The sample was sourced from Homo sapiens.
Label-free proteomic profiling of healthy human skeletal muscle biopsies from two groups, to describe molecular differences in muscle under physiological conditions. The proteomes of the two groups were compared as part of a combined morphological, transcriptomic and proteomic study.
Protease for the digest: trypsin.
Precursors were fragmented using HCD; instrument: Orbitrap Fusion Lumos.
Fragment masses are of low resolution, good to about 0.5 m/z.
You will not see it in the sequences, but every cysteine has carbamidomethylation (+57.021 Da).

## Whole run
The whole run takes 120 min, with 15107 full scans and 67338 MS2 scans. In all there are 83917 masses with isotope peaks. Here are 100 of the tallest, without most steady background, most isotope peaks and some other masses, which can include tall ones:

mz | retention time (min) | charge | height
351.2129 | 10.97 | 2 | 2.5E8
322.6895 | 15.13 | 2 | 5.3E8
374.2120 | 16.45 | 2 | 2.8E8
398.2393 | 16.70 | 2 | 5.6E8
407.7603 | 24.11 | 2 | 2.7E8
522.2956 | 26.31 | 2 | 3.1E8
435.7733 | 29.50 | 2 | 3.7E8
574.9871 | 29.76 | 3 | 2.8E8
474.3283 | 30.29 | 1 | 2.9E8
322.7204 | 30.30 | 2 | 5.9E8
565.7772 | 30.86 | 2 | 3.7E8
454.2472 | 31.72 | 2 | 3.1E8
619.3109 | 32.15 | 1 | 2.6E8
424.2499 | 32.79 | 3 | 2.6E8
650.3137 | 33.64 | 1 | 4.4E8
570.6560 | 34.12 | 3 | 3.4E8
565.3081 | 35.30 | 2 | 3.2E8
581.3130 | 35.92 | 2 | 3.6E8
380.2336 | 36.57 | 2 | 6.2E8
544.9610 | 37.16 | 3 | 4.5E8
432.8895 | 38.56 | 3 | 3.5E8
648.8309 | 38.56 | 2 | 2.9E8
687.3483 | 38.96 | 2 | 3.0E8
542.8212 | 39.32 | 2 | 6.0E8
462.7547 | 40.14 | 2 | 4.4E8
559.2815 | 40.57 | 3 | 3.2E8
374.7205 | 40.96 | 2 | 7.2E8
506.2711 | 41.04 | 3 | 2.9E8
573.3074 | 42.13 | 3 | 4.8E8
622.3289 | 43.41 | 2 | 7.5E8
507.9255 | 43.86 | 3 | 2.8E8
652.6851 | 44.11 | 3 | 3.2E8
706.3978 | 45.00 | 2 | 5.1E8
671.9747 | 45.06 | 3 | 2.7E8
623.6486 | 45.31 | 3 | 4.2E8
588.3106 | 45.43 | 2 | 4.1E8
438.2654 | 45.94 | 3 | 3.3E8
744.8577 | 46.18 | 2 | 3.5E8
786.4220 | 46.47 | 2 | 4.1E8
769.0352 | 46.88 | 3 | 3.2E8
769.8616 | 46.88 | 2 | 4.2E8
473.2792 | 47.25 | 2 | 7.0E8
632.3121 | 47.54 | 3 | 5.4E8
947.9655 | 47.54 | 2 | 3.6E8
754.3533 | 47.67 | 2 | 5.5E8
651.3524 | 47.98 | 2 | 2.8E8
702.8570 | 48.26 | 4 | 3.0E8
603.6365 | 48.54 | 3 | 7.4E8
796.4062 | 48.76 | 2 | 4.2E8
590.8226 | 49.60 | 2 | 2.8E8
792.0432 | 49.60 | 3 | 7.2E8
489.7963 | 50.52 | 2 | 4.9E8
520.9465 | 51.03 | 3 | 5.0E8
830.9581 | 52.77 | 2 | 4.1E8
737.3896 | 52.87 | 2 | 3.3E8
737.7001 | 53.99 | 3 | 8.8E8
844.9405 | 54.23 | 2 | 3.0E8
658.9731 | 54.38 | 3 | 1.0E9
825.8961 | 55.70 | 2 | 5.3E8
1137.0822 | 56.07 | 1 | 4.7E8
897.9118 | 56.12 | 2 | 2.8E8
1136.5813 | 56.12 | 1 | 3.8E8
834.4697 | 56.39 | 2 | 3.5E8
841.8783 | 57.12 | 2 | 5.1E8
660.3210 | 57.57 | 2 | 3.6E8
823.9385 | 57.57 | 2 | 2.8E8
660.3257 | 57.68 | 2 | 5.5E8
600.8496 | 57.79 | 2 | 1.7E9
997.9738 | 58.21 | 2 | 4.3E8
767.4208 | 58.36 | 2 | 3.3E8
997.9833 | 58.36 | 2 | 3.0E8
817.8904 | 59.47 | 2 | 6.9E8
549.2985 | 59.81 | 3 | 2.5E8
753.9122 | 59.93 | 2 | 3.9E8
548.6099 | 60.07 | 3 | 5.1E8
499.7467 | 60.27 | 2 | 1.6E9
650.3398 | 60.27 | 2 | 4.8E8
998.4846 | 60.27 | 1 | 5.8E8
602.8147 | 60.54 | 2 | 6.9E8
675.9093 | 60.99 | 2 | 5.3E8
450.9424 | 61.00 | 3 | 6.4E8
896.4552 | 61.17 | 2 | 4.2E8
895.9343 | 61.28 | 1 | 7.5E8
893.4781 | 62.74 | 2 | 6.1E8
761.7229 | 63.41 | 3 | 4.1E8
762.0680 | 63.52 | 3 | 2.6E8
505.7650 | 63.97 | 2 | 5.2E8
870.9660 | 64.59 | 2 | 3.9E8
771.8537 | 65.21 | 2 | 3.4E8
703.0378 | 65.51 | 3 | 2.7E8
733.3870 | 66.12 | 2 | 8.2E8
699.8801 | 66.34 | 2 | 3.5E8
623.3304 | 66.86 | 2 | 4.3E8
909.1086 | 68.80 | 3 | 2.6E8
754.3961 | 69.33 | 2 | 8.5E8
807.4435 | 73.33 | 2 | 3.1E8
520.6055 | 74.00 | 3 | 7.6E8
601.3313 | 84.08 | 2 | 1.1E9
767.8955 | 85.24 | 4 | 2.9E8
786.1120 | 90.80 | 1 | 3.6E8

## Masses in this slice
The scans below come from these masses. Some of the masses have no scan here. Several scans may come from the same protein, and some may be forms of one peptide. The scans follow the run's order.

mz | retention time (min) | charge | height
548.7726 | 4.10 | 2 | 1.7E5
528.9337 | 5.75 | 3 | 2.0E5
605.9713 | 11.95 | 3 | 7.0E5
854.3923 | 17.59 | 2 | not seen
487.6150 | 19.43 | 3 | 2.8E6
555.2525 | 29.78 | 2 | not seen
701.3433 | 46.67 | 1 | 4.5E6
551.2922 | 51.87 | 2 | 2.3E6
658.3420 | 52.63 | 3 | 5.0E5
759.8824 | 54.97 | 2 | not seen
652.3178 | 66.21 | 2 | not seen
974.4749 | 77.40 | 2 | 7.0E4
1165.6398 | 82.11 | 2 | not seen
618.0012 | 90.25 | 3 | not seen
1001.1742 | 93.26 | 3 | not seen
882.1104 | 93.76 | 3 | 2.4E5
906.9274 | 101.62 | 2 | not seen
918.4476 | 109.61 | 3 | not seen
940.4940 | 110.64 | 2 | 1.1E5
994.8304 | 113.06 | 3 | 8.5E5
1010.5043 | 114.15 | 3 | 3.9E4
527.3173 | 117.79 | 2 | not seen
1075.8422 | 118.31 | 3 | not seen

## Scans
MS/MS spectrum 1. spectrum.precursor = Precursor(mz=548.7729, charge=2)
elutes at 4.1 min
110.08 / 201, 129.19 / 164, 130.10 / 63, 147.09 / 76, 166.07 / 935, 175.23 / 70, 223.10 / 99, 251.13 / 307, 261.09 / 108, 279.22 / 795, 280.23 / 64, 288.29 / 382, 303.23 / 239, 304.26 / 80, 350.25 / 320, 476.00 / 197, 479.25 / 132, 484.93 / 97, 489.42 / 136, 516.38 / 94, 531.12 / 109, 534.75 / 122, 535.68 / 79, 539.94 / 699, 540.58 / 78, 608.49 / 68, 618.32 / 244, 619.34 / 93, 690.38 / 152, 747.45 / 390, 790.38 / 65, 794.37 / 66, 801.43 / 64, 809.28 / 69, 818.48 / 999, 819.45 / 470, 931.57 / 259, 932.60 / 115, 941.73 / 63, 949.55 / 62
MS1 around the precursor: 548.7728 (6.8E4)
Best hit: (+27.99)-HIAEEADRK [90%]
Source protein: Tropomyosin alpha-3 chain (TPM3, P06753) (or a close relative)
Peak labels:
147.09: y1
303.23: y2
489.42: y4
618.32: y5
747.45: y6
818.48: y7
931.57: y8
166.07: b1
279.22: b2
350.25: b3
479.25: b4
608.49: b5
794.37: b7
476.00: b8 2+
129.19: y1-H2O
801.43: y7-NH3
261.09: b2-H2O
251.13: a2
539.94: p-H2O 2+
110.08: immonium H
619.34: y5 13C
819.45: y7 13C
932.60: y8 13C

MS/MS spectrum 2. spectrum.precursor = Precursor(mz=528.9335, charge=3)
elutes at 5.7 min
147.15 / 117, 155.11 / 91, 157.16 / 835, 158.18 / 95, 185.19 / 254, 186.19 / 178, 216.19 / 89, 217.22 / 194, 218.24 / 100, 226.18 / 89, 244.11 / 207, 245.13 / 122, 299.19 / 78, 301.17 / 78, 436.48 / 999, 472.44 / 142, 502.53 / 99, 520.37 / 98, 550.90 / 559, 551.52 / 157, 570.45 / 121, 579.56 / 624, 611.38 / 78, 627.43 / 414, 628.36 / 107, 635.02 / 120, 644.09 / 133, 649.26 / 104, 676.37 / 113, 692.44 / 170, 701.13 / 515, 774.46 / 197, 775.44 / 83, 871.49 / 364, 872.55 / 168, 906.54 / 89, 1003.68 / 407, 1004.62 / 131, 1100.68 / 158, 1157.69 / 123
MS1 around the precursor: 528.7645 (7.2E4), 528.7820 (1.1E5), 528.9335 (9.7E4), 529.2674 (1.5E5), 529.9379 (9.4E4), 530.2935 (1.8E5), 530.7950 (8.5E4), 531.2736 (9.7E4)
Best hit: AINEGPPTESGKQEK [99%]
Source protein: Smoothelin-like protein 1 (SMTNL1, A8MU46)
Peak labels:
147.15: y1
676.37: y6
906.54: y8
1003.68: y9
502.53: y9 2+
1100.68: y10
550.90: y10 2+
1157.69: y11
579.56: y11 2+
644.09: y12 2+
701.13: y13 2+
185.19: b2
299.19: b3
570.45: y11-H2O 2+
635.02: y12-H2O 2+
157.16: a2
1004.62: y9 13C

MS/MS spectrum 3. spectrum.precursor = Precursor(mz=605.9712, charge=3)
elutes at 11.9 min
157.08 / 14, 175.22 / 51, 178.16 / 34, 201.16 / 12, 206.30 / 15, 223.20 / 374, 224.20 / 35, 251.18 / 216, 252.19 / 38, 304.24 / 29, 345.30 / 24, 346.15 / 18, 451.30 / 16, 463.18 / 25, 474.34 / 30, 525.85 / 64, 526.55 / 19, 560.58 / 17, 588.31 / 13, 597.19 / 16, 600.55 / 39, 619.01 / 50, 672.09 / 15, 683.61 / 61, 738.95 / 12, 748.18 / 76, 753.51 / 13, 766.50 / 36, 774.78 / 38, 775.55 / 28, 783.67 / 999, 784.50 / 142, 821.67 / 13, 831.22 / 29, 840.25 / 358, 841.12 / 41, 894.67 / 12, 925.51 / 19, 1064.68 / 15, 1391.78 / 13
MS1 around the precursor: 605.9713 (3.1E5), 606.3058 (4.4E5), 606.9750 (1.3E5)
Best hit: HIAEEADRKYEEVAR [99%]
Source protein: Tropomyosin alpha-3 chain (TPM3, P06753) (or a close relative)
Peak labels:
175.22: y1
345.30: y3
474.34: y4
619.01: y10 2+
683.61: y11 2+
748.18: y12 2+
783.67: y13 2+
840.25: y14 2+
251.18: b2
451.30: b4
831.22: y14-H2O 2+
304.24: b3-H2O
223.20: a2

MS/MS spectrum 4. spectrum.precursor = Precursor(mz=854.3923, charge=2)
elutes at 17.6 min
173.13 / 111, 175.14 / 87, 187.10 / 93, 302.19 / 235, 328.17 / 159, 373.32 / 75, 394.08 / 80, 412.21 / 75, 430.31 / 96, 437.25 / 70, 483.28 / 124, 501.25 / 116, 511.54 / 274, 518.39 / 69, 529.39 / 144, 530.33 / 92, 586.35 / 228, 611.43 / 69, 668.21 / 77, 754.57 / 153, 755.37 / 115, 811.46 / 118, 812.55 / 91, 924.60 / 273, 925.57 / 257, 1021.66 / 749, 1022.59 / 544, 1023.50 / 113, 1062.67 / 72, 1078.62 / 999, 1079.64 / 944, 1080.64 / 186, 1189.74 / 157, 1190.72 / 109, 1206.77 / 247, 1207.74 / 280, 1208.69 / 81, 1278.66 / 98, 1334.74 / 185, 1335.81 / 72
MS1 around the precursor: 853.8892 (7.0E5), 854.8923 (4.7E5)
Best hit: (-17.03)-QSSSEQCSNLSSVRR [60%]; another sequence or form [40%]
Source protein: TBC1 domain family member 4 (TBC1D4, O60343), if the peptide is right
Peak labels:
175.14: y1
430.31: y3
1078.62: y9
1206.77: y10
373.32: b4
1278.66: b12
412.21: y3-H2O
586.35: y5-H2O
1189.74: y10-NH3
1190.72: y10-NH3 13C

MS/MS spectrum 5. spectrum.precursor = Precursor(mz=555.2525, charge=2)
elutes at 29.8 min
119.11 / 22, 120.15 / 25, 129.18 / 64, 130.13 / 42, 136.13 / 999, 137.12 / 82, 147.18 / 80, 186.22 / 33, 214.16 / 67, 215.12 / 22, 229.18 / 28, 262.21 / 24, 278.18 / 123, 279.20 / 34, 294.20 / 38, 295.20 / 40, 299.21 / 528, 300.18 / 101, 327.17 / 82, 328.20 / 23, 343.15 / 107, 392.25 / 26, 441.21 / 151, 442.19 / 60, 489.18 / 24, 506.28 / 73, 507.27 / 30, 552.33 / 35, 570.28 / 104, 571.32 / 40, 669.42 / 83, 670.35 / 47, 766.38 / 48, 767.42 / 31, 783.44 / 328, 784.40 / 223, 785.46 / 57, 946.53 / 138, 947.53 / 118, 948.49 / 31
Best hit: YYNVEYMK [99%]
Source protein: Myomesin-3 (MYOM3, Q5VTT5)
Peak labels:
147.18: y1
278.18: y2
570.28: y4
669.42: y5
783.44: y6
392.25: y6 2+
946.53: y7
327.17: b2
129.18: y1-H2O
552.33: y4-H2O
766.38: y6-NH3
299.21: a2
441.21: b3 or y3
571.32: y4 13C
670.35: y5 13C
767.42: y6-NH3 13C

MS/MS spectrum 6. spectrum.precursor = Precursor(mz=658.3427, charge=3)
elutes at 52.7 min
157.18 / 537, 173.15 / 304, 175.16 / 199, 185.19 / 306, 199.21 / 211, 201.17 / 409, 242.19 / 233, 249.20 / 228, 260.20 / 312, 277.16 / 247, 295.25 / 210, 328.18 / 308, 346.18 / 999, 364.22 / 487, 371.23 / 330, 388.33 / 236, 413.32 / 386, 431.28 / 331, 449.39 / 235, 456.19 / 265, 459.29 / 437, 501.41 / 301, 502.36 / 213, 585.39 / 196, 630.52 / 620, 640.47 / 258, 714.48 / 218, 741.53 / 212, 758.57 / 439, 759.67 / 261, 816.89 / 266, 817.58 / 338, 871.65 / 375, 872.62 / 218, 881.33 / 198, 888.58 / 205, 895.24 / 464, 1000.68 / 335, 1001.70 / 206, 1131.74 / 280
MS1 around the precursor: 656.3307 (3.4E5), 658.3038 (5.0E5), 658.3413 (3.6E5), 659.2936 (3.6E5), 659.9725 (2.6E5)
Best hit: ALK(+27.99)DEEKMELQEIQLK [70%]; (+27.99)-ALKDEEKMELQEIQLK [10%]; another sequence or form [20%]
Positional isomers that this scan does not fully resolve.
Source protein: Tropomyosin alpha-3 chain (TPM3, P06753)
Peak labels (top candidate):
260.20: y2
388.33: y3
501.41: y4
630.52: y5
758.57: y6
871.65: y7
1000.68: y8
1131.74: y9
816.89: y13 2+
895.24: y14 2+
185.19: b2
585.39: b5
714.48: b6
741.53: y6-NH3
157.18: a2
872.62: y7 13C
1001.70: y8 13C

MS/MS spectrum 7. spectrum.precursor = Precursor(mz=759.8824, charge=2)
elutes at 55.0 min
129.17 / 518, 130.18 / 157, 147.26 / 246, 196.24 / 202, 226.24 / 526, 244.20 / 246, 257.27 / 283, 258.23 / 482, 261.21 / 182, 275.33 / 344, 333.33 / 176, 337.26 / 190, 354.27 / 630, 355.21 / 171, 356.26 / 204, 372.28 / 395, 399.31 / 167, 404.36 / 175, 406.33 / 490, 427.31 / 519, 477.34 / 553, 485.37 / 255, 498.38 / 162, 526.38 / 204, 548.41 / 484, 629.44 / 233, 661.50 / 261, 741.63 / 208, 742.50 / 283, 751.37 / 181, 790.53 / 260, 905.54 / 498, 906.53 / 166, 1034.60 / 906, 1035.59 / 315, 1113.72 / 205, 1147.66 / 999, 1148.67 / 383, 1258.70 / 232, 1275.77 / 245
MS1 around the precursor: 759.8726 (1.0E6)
Best hit: (+27.99)-SKQLEDELAAMQK [70%]; SK(+27.99)QLEDELAAMQK [10%]; S(+27.99)KQLEDELAAMQK [5%]
Positional isomers that this scan does not fully resolve.
Source protein: Tropomyosin alpha-3 chain (TPM3, P06753)
Peak labels (top candidate):
147.26: y1
275.33: y2
406.33: y3
477.34: y4
548.41: y5
661.50: y6
790.53: y7
905.54: y8
1034.60: y9
1147.66: y10
1275.77: y11
244.20: b2
372.28: b3
485.37: b4
1113.72: b10
129.17: y1-H2O
257.27: y2-H2O
258.23: y2-NH3
1258.70: y11-NH3
629.44: y11-H2O 2+
226.24: b2-H2O
354.27: b3-H2O
906.53: y8 13C
1035.59: y9 13C
1148.67: y10 13C

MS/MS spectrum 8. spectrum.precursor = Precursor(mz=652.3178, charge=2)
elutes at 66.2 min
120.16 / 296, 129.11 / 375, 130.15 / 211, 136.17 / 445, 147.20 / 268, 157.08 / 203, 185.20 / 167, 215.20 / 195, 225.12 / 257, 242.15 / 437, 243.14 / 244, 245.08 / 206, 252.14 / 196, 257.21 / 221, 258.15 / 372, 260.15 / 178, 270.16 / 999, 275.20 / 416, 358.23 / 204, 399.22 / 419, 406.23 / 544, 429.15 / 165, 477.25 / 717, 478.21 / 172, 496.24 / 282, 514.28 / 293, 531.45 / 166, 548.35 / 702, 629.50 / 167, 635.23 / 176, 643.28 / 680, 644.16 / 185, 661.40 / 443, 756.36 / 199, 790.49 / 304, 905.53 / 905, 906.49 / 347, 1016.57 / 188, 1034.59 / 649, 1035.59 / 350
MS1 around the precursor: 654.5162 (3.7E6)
Best hit: (+27.99)-QLEDELAAMQK [90%]
Source protein: Tropomyosin alpha-3 chain (TPM3, P06753)
Peak labels:
147.20: y1
275.20: y2
406.23: y3
477.25: y4
548.35: y5
661.40: y6
790.49: y7
905.53: y8
1034.59: y9
157.08: b1
270.16: b2
399.22: b3
514.28: b4
756.36: b6
257.21: y2-H2O
258.15: y2-NH3
1016.57: y9-H2O
252.14: b2-H2O
496.24: b4-H2O
129.11: a1
242.15: a2
478.21: y4 13C
906.49: y8 13C
1035.59: y9 13C

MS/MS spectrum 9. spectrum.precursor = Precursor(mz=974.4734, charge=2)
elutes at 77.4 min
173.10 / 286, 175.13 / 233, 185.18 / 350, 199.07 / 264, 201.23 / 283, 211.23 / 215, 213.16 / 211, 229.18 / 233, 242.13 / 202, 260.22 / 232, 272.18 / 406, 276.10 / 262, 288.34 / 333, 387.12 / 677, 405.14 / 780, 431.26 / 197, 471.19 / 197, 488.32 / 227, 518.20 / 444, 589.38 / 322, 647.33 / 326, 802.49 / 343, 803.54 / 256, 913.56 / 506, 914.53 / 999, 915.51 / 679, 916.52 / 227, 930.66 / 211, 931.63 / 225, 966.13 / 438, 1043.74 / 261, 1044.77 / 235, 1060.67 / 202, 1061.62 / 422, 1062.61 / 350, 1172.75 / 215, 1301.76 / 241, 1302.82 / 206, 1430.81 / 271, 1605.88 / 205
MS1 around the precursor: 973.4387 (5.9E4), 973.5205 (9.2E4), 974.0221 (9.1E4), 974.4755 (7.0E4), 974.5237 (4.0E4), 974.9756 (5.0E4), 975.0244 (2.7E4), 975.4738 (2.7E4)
Best hit: (+27.99)-CSELEEELKNVTNNLK [85%]; CS(+27.99)ELEEELKNVTNNLK [5%]
Positional isomers that this scan does not fully resolve.
Source protein: Tropomyosin alpha-3 chain (TPM3, P06753)
Peak labels (top candidate):
260.22: y2
488.32: y4
589.38: y5
802.49: y7
930.66: y8
1043.74: y9
1172.75: y10
1301.76: y11
1430.81: y12
276.10: b2
405.14: b3
518.20: b4
647.33: b5
913.56: y8-NH3
387.12: b3-H2O
1302.82: y11 13C

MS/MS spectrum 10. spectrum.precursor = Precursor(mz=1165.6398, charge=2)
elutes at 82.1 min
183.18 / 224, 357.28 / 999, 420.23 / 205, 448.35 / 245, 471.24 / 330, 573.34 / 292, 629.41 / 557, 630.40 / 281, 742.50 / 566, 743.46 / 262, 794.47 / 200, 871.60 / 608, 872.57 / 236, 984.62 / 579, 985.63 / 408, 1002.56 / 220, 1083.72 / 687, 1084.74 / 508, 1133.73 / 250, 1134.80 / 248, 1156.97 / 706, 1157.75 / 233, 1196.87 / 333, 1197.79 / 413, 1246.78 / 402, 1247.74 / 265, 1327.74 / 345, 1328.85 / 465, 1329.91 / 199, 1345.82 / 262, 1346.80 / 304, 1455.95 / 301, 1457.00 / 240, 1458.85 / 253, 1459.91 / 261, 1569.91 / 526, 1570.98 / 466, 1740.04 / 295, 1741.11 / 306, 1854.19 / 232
Best hit: KVTFNGLNQMIVIELGTNPLK via the M+1 peak [75%]; KVTFN(+0.98)GLNQMIVIELGTNPLK [10%]; another sequence or form [15%]
Source protein: Decorin (DCN, P07585), if the peptide is right
Peak labels (top candidate):
357.28: y3
471.24: y4
629.41: y6
742.50: y7
871.60: y8
984.62: y9
1083.72: y10
1196.87: y11
1327.74: y12
1455.95: y13
1569.91: y14
1740.04: y16
1854.19: y17
1002.56: b9
1133.73: b10
1246.78: b11
1345.82: b12
1458.85: b13
794.47: b14 2+
573.34: b5-NH3
448.35: a4
872.57: y8 13C
985.63: y9 13C
1084.74: y10 13C
1247.74: b11 13C
1457.00: y13 13C
1459.91: b13 13C
1570.98: y14 13C
1741.11: y16 13C

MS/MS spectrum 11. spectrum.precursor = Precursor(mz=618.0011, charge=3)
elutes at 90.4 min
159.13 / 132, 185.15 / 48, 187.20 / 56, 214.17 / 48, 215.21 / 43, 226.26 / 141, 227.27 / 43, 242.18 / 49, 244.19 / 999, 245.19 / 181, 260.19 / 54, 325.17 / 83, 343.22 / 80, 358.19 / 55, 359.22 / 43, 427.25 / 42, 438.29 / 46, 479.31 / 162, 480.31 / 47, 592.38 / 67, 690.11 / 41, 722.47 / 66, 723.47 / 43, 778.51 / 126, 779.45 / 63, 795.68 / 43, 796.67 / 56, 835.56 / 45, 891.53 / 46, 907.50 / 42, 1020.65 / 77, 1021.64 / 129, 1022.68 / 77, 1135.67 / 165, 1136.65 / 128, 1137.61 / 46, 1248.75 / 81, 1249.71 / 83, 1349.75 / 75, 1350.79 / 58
Best hit: TGTTLDEIWLHILDPK [99%]
Source protein: Myomesin-3 (MYOM3, Q5VTT5)
Peak labels:
244.19: y2
722.47: y6
835.56: y7
1021.64: y8
690.11: y11 2+
260.19: b3
226.26: y2-H2O
242.18: b3-H2O
343.22: b4-H2O
1249.71: b11-H2O
1022.68: y8 13C

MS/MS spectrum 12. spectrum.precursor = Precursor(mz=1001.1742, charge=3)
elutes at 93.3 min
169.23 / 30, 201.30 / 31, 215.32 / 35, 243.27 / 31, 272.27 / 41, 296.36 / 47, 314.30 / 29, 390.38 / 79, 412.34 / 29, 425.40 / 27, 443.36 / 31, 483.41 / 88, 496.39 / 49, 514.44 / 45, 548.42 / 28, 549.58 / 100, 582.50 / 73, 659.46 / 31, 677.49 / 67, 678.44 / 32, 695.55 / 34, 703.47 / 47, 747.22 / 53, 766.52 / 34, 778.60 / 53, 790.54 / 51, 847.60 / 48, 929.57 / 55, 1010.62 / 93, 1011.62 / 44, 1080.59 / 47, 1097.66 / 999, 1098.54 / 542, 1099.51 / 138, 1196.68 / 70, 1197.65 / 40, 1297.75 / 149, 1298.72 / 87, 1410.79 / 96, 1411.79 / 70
Best hit: EIAEAYLGYPVTNAVITVPAYFNDSQR [99%]
Source protein: Heat shock 70 kDa protein 1A (HSPA1A, P0DMV8)
Peak labels:
390.38: y3
766.52: y6
929.57: y7
1097.66: y9
549.58: y9 2+
1196.68: y10
1297.75: y11
1410.79: y12
243.27: b2
314.30: b3
443.36: b4
514.44: b5
677.49: b6
790.54: b7
847.60: b8
1010.62: b9
1080.59: y9-NH3
296.36: b3-H2O
425.40: b4-H2O
496.39: b5-H2O
659.46: b6-H2O
215.32: a2
678.44: b6 13C
1011.62: b9 13C
1098.54: y9 13C
1197.65: y10 13C
1298.72: y11 13C
1411.79: y12 13C

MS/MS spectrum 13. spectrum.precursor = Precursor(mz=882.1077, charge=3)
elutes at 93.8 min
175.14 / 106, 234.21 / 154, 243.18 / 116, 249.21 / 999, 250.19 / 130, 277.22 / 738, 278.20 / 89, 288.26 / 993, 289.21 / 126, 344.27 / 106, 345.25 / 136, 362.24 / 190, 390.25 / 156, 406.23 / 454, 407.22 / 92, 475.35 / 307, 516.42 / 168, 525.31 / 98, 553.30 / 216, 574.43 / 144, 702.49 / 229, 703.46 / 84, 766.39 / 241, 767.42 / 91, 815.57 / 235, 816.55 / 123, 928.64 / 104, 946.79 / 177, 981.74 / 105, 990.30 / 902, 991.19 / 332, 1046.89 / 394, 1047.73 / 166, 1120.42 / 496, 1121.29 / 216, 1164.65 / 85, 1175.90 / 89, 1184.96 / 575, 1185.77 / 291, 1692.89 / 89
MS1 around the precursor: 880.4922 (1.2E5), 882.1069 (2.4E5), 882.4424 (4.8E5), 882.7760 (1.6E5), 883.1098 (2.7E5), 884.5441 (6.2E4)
Best hit: EWSPTPSPSGSRPSTPKSDSELVSK via the M+1 peak [35%]; another sequence or form [65%]
Source protein: Phosphatidate phosphatase LPIN1 (LPIN1, Q14693), if the peptide is right
Peak labels:
234.21: y2
766.39: y14 2+
1164.65: y23 2+
288.26: a2 or y5 2+
553.30: y16-H2O 3+ or y16-NH3 3+

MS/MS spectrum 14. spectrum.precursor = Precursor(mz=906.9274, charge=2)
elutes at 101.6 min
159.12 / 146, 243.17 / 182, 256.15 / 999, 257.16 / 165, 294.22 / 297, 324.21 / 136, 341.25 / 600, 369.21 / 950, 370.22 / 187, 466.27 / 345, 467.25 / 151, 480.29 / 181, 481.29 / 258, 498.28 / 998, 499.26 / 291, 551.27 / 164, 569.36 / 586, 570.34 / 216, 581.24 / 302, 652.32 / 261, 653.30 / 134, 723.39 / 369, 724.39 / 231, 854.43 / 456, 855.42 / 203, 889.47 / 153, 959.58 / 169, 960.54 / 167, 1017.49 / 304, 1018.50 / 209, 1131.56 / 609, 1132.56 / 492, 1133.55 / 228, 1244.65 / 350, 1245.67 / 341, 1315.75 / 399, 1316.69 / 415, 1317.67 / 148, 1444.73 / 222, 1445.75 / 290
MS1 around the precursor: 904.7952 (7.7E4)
Best hit: (+27.99)-LNLEAINYMAADGDFK [85%]; another sequence or form [15%]
Source protein: Galectin-1 (LGALS1, P09382)
Peak labels:
294.22: y2
466.27: y4
581.24: y5
652.32: y6
723.39: y7
854.43: y8
1017.49: y9
1131.56: y10
1244.65: y11
1315.75: y12
1444.73: y13
256.15: b2
369.21: b3
498.28: b4
569.36: b5
959.58: b8
480.29: b4-H2O
481.29: b4-NH3
551.27: b5-H2O
341.25: a3
370.22: b3 13C
499.26: b4 13C
570.34: b5 13C
653.30: y6 13C
855.42: y8 13C
1018.50: y9 13C
1132.56: y10 13C
1245.67: y11 13C

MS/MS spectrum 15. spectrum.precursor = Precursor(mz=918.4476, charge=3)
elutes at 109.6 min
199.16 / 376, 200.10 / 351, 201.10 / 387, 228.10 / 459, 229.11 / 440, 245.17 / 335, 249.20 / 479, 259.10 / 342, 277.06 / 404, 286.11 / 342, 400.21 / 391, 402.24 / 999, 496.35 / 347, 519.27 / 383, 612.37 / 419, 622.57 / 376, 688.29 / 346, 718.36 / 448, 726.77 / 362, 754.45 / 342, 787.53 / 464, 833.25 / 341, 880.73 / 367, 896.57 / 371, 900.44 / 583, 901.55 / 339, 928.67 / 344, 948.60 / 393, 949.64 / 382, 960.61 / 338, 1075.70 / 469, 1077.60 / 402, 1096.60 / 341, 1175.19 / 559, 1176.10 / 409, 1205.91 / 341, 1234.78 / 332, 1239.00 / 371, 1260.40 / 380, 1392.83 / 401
Best hit: unknown

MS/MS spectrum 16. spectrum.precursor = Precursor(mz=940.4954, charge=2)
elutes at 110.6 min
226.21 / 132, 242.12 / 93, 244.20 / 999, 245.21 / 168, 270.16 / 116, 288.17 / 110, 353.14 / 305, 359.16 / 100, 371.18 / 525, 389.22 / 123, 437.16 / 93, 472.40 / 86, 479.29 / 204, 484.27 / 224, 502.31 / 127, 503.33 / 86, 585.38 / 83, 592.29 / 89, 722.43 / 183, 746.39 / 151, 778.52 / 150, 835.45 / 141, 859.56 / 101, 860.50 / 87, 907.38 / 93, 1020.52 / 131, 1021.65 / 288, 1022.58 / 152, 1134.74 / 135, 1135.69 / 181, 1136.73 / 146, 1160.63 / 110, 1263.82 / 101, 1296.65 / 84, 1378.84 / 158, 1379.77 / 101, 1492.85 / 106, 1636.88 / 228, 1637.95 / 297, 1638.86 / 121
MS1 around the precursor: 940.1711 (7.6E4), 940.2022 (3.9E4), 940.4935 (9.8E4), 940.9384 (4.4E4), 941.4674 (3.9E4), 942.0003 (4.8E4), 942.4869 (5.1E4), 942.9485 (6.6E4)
Against scan 11, this peptide measures about 27.99 Da heavier. Recurring here: that scan's y2, y6, y7 and y8. Shifted by that mass: scan 11's b3 to 288.17.
Best hit: (+27.99)-TGTTLDEIWLHILDPK [90%]
Source protein: Myomesin-3 (MYOM3, Q5VTT5)
Peak labels:
244.20: y2
359.16: y3
472.40: y4
585.38: y5
722.43: y6
835.45: y7
1021.65: y8
1134.74: y9
1263.82: y10
1378.84: y11
288.17: b3
389.22: b4
502.31: b5
746.39: b7
859.56: b8
1636.88: b14
226.21: y2-H2O
270.16: b3-H2O
371.18: b4-H2O
484.27: b5-H2O
1022.58: y8 13C
1379.77: y11 13C

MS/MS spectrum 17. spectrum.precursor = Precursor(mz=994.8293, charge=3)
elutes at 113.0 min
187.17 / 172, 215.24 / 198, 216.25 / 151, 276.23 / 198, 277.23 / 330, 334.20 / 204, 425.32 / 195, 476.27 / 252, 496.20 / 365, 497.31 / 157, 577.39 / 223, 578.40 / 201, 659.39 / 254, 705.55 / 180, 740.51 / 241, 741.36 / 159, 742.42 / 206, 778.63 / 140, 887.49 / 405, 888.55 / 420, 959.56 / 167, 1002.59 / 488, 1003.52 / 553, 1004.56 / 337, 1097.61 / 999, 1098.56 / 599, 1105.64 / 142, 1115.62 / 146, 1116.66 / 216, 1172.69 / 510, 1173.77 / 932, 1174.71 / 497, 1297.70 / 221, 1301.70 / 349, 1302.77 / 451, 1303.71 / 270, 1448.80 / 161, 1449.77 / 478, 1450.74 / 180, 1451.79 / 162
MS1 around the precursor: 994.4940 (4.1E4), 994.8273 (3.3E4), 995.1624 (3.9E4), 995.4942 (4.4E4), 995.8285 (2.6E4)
Best hit: TLSSSTQASLEIDSLFEGIDFYTSITR via the M+1 peak [90%]
Source protein: Heat shock 70 kDa protein 1A (HSPA1A, P0DMV8)
Peak labels:
276.23: y2
577.39: y5
740.51: y6
887.49: y7
1002.59: y8
1115.62: y9
1172.69: y10
1301.70: y11
1448.80: y12
1003.52: y17 2+
215.24: b2
705.55: b7
1105.64: b11
1097.61: y9-H2O
959.56: b10-NH3
187.17: a2
476.27: b5 or y4
1098.56: y9-H2O 13C

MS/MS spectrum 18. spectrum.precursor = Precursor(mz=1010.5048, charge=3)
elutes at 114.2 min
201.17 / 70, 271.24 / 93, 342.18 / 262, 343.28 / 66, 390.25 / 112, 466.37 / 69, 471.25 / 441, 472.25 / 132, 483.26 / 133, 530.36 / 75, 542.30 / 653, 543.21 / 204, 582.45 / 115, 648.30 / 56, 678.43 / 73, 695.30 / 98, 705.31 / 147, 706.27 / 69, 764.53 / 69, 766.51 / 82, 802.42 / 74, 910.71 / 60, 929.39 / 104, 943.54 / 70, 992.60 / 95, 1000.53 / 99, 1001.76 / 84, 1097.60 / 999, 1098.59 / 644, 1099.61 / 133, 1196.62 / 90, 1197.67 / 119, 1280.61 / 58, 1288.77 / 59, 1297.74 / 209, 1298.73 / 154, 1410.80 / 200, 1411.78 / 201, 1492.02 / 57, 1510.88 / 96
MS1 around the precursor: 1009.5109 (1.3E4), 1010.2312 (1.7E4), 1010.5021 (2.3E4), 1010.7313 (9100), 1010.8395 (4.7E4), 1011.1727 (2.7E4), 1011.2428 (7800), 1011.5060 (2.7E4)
Against scan 12, the neutral mass is about 27.99 Da heavier. Recurring here: that scan's y3, y6, y7, y9, y10, y11 and y12. Moved by the same mass: scan 12's b2 to 271.24, b3 to 342.18, b4 to 471.25, b5 to 542.30, b6 to 705.31.
Best hit: (+27.99)-EIAEAYLGYPVTNAVITVPAYFNDSQR [90%]
Source protein: Heat shock 70 kDa protein 1A (HSPA1A, P0DMV8)
Peak labels:
390.25: y3
766.51: y6
929.39: y7
1000.53: y8
1097.60: y9
1196.62: y10
1297.74: y11
1410.80: y12
271.24: b2
342.18: b3
471.25: b4
542.30: b5
705.31: b6
1280.61: y11-NH3
472.25: b4 13C
543.21: b5 13C
706.27: b6 13C
1098.59: y9 13C
1298.73: y11 13C
1411.78: y12 13C

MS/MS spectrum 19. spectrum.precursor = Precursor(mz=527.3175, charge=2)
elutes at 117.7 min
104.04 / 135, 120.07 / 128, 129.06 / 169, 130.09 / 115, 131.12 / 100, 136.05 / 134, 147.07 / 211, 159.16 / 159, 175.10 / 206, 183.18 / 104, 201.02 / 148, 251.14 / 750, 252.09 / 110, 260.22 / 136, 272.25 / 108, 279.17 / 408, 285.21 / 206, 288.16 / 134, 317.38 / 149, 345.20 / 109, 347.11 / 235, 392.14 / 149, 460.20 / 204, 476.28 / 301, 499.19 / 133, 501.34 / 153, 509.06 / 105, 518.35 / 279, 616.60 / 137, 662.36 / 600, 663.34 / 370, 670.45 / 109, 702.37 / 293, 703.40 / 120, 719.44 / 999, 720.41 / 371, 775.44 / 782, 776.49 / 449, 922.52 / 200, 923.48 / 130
Best hit: no confident match

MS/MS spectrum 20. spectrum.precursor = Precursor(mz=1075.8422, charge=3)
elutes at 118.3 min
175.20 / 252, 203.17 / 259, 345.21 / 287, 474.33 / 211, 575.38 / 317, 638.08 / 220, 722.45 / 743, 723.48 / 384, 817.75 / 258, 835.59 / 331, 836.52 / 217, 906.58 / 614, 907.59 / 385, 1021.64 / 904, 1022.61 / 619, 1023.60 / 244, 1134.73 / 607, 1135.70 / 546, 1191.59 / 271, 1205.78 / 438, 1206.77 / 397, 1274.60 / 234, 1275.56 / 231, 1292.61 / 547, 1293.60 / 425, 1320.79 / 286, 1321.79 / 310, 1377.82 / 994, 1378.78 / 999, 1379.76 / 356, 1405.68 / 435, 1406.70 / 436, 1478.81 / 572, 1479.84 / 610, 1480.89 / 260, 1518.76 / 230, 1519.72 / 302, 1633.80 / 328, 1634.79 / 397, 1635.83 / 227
Best hit: AMVSDDRGEDDTILDLTGDALDAIFTELGR via the M+1 peak [65%]; another sequence or form [35%]
Source protein: Myomesin-3 (MYOM3, Q5VTT5), if the peptide is right
Peak labels:
175.20: y1
345.21: y3
474.33: y4
575.38: y5
722.45: y6
835.59: y7
906.58: y8
1021.64: y9
1134.73: y10
1205.78: y11
1320.79: y12
1377.82: y13
1478.81: y14
203.17: b2
1191.59: b11
1292.61: b12
1405.68: b13
1518.76: b14
1633.80: b15
817.75: b15 2+
1274.60: b12-H2O
638.08: b12-H2O 2+
723.48: y6 13C
836.52: y7 13C
907.59: y8 13C
1022.61: y9 13C
1135.70: y10 13C
1206.77: y11 13C
1293.60: b12 13C
1378.78: y13 13C
1406.70: b13 13C
1479.84: y14 13C
1634.79: b15 13C

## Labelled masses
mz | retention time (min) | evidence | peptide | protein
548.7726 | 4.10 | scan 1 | (+27.99)-HIAEEADRK | TPM3 (or a close relative)
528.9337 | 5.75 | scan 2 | AINEGPPTESGKQEK | SMTNL1
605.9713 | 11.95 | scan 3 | HIAEEADRKYEEVAR | TPM3 (or a close relative)
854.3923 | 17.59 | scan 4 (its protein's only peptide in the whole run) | (-17.03)-QSSSEQCSNLSSVRR (uncertain) | TBC1D4, if the peptide is right (rests on one peptide)
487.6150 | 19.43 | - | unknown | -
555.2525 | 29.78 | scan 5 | YYNVEYMK | MYOM3
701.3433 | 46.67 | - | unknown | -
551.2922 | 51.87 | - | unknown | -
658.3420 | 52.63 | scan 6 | ALK(+27.99)DEEKMELQEIQLK (site uncertain) | TPM3
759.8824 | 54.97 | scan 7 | (+27.99)-SKQLEDELAAMQK (site uncertain) | TPM3
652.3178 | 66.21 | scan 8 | (+27.99)-QLEDELAAMQK | TPM3
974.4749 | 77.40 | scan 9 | (+27.99)-CSELEEELKNVTNNLK (site uncertain) | TPM3
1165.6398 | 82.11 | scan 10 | KVTFNGLNQMIVIELGTNPLK via the M+1 peak (uncertain) | DCN, if the peptide is right
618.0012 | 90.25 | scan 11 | TGTTLDEIWLHILDPK | MYOM3
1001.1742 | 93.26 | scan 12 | EIAEAYLGYPVTNAVITVPAYFNDSQR | HSPA1A
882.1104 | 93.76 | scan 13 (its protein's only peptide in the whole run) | EWSPTPSPSGSRPSTPKSDSELVSK via the M+1 peak (only a guess) | LPIN1, if the peptide is right (rests on one peptide)
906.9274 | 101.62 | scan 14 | (+27.99)-LNLEAINYMAADGDFK | LGALS1
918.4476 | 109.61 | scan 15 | unknown | -
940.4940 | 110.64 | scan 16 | (+27.99)-TGTTLDEIWLHILDPK | MYOM3
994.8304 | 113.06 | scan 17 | TLSSSTQASLEIDSLFEGIDFYTSITR via the M+1 peak | HSPA1A
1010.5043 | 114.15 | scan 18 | (+27.99)-EIAEAYLGYPVTNAVITVPAYFNDSQR | HSPA1A
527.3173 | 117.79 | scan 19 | unknown | -
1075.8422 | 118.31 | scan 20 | AMVSDDRGEDDTILDLTGDALDAIFTELGR via the M+1 peak (uncertain) | MYOM3, if the peptide is right

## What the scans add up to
- Scans 1, 3, 6, 7, 8 and 9: 6 peptides of Tropomyosin alpha-3 chain (TPM3, P06753). These scans cover residues 37-49, 135-150, 154-168 and 191-206 of its 285 residues. 2 of the peptides could also come from a close relative.
- Scans 5, 11 and 16: 2 peptides of Myomesin-3 (MYOM3, Q5VTT5). These scans cover residues 1244-1251 and 1269-1284 of its 1437 residues. Scan 20 may belong here too.
- Scans 12, 17 and 18: 2 peptides of Heat shock 70 kDa protein 1A (HSPA1A, P0DMV8). These scans cover residues 129-155 and 273-299 of its 641 residues.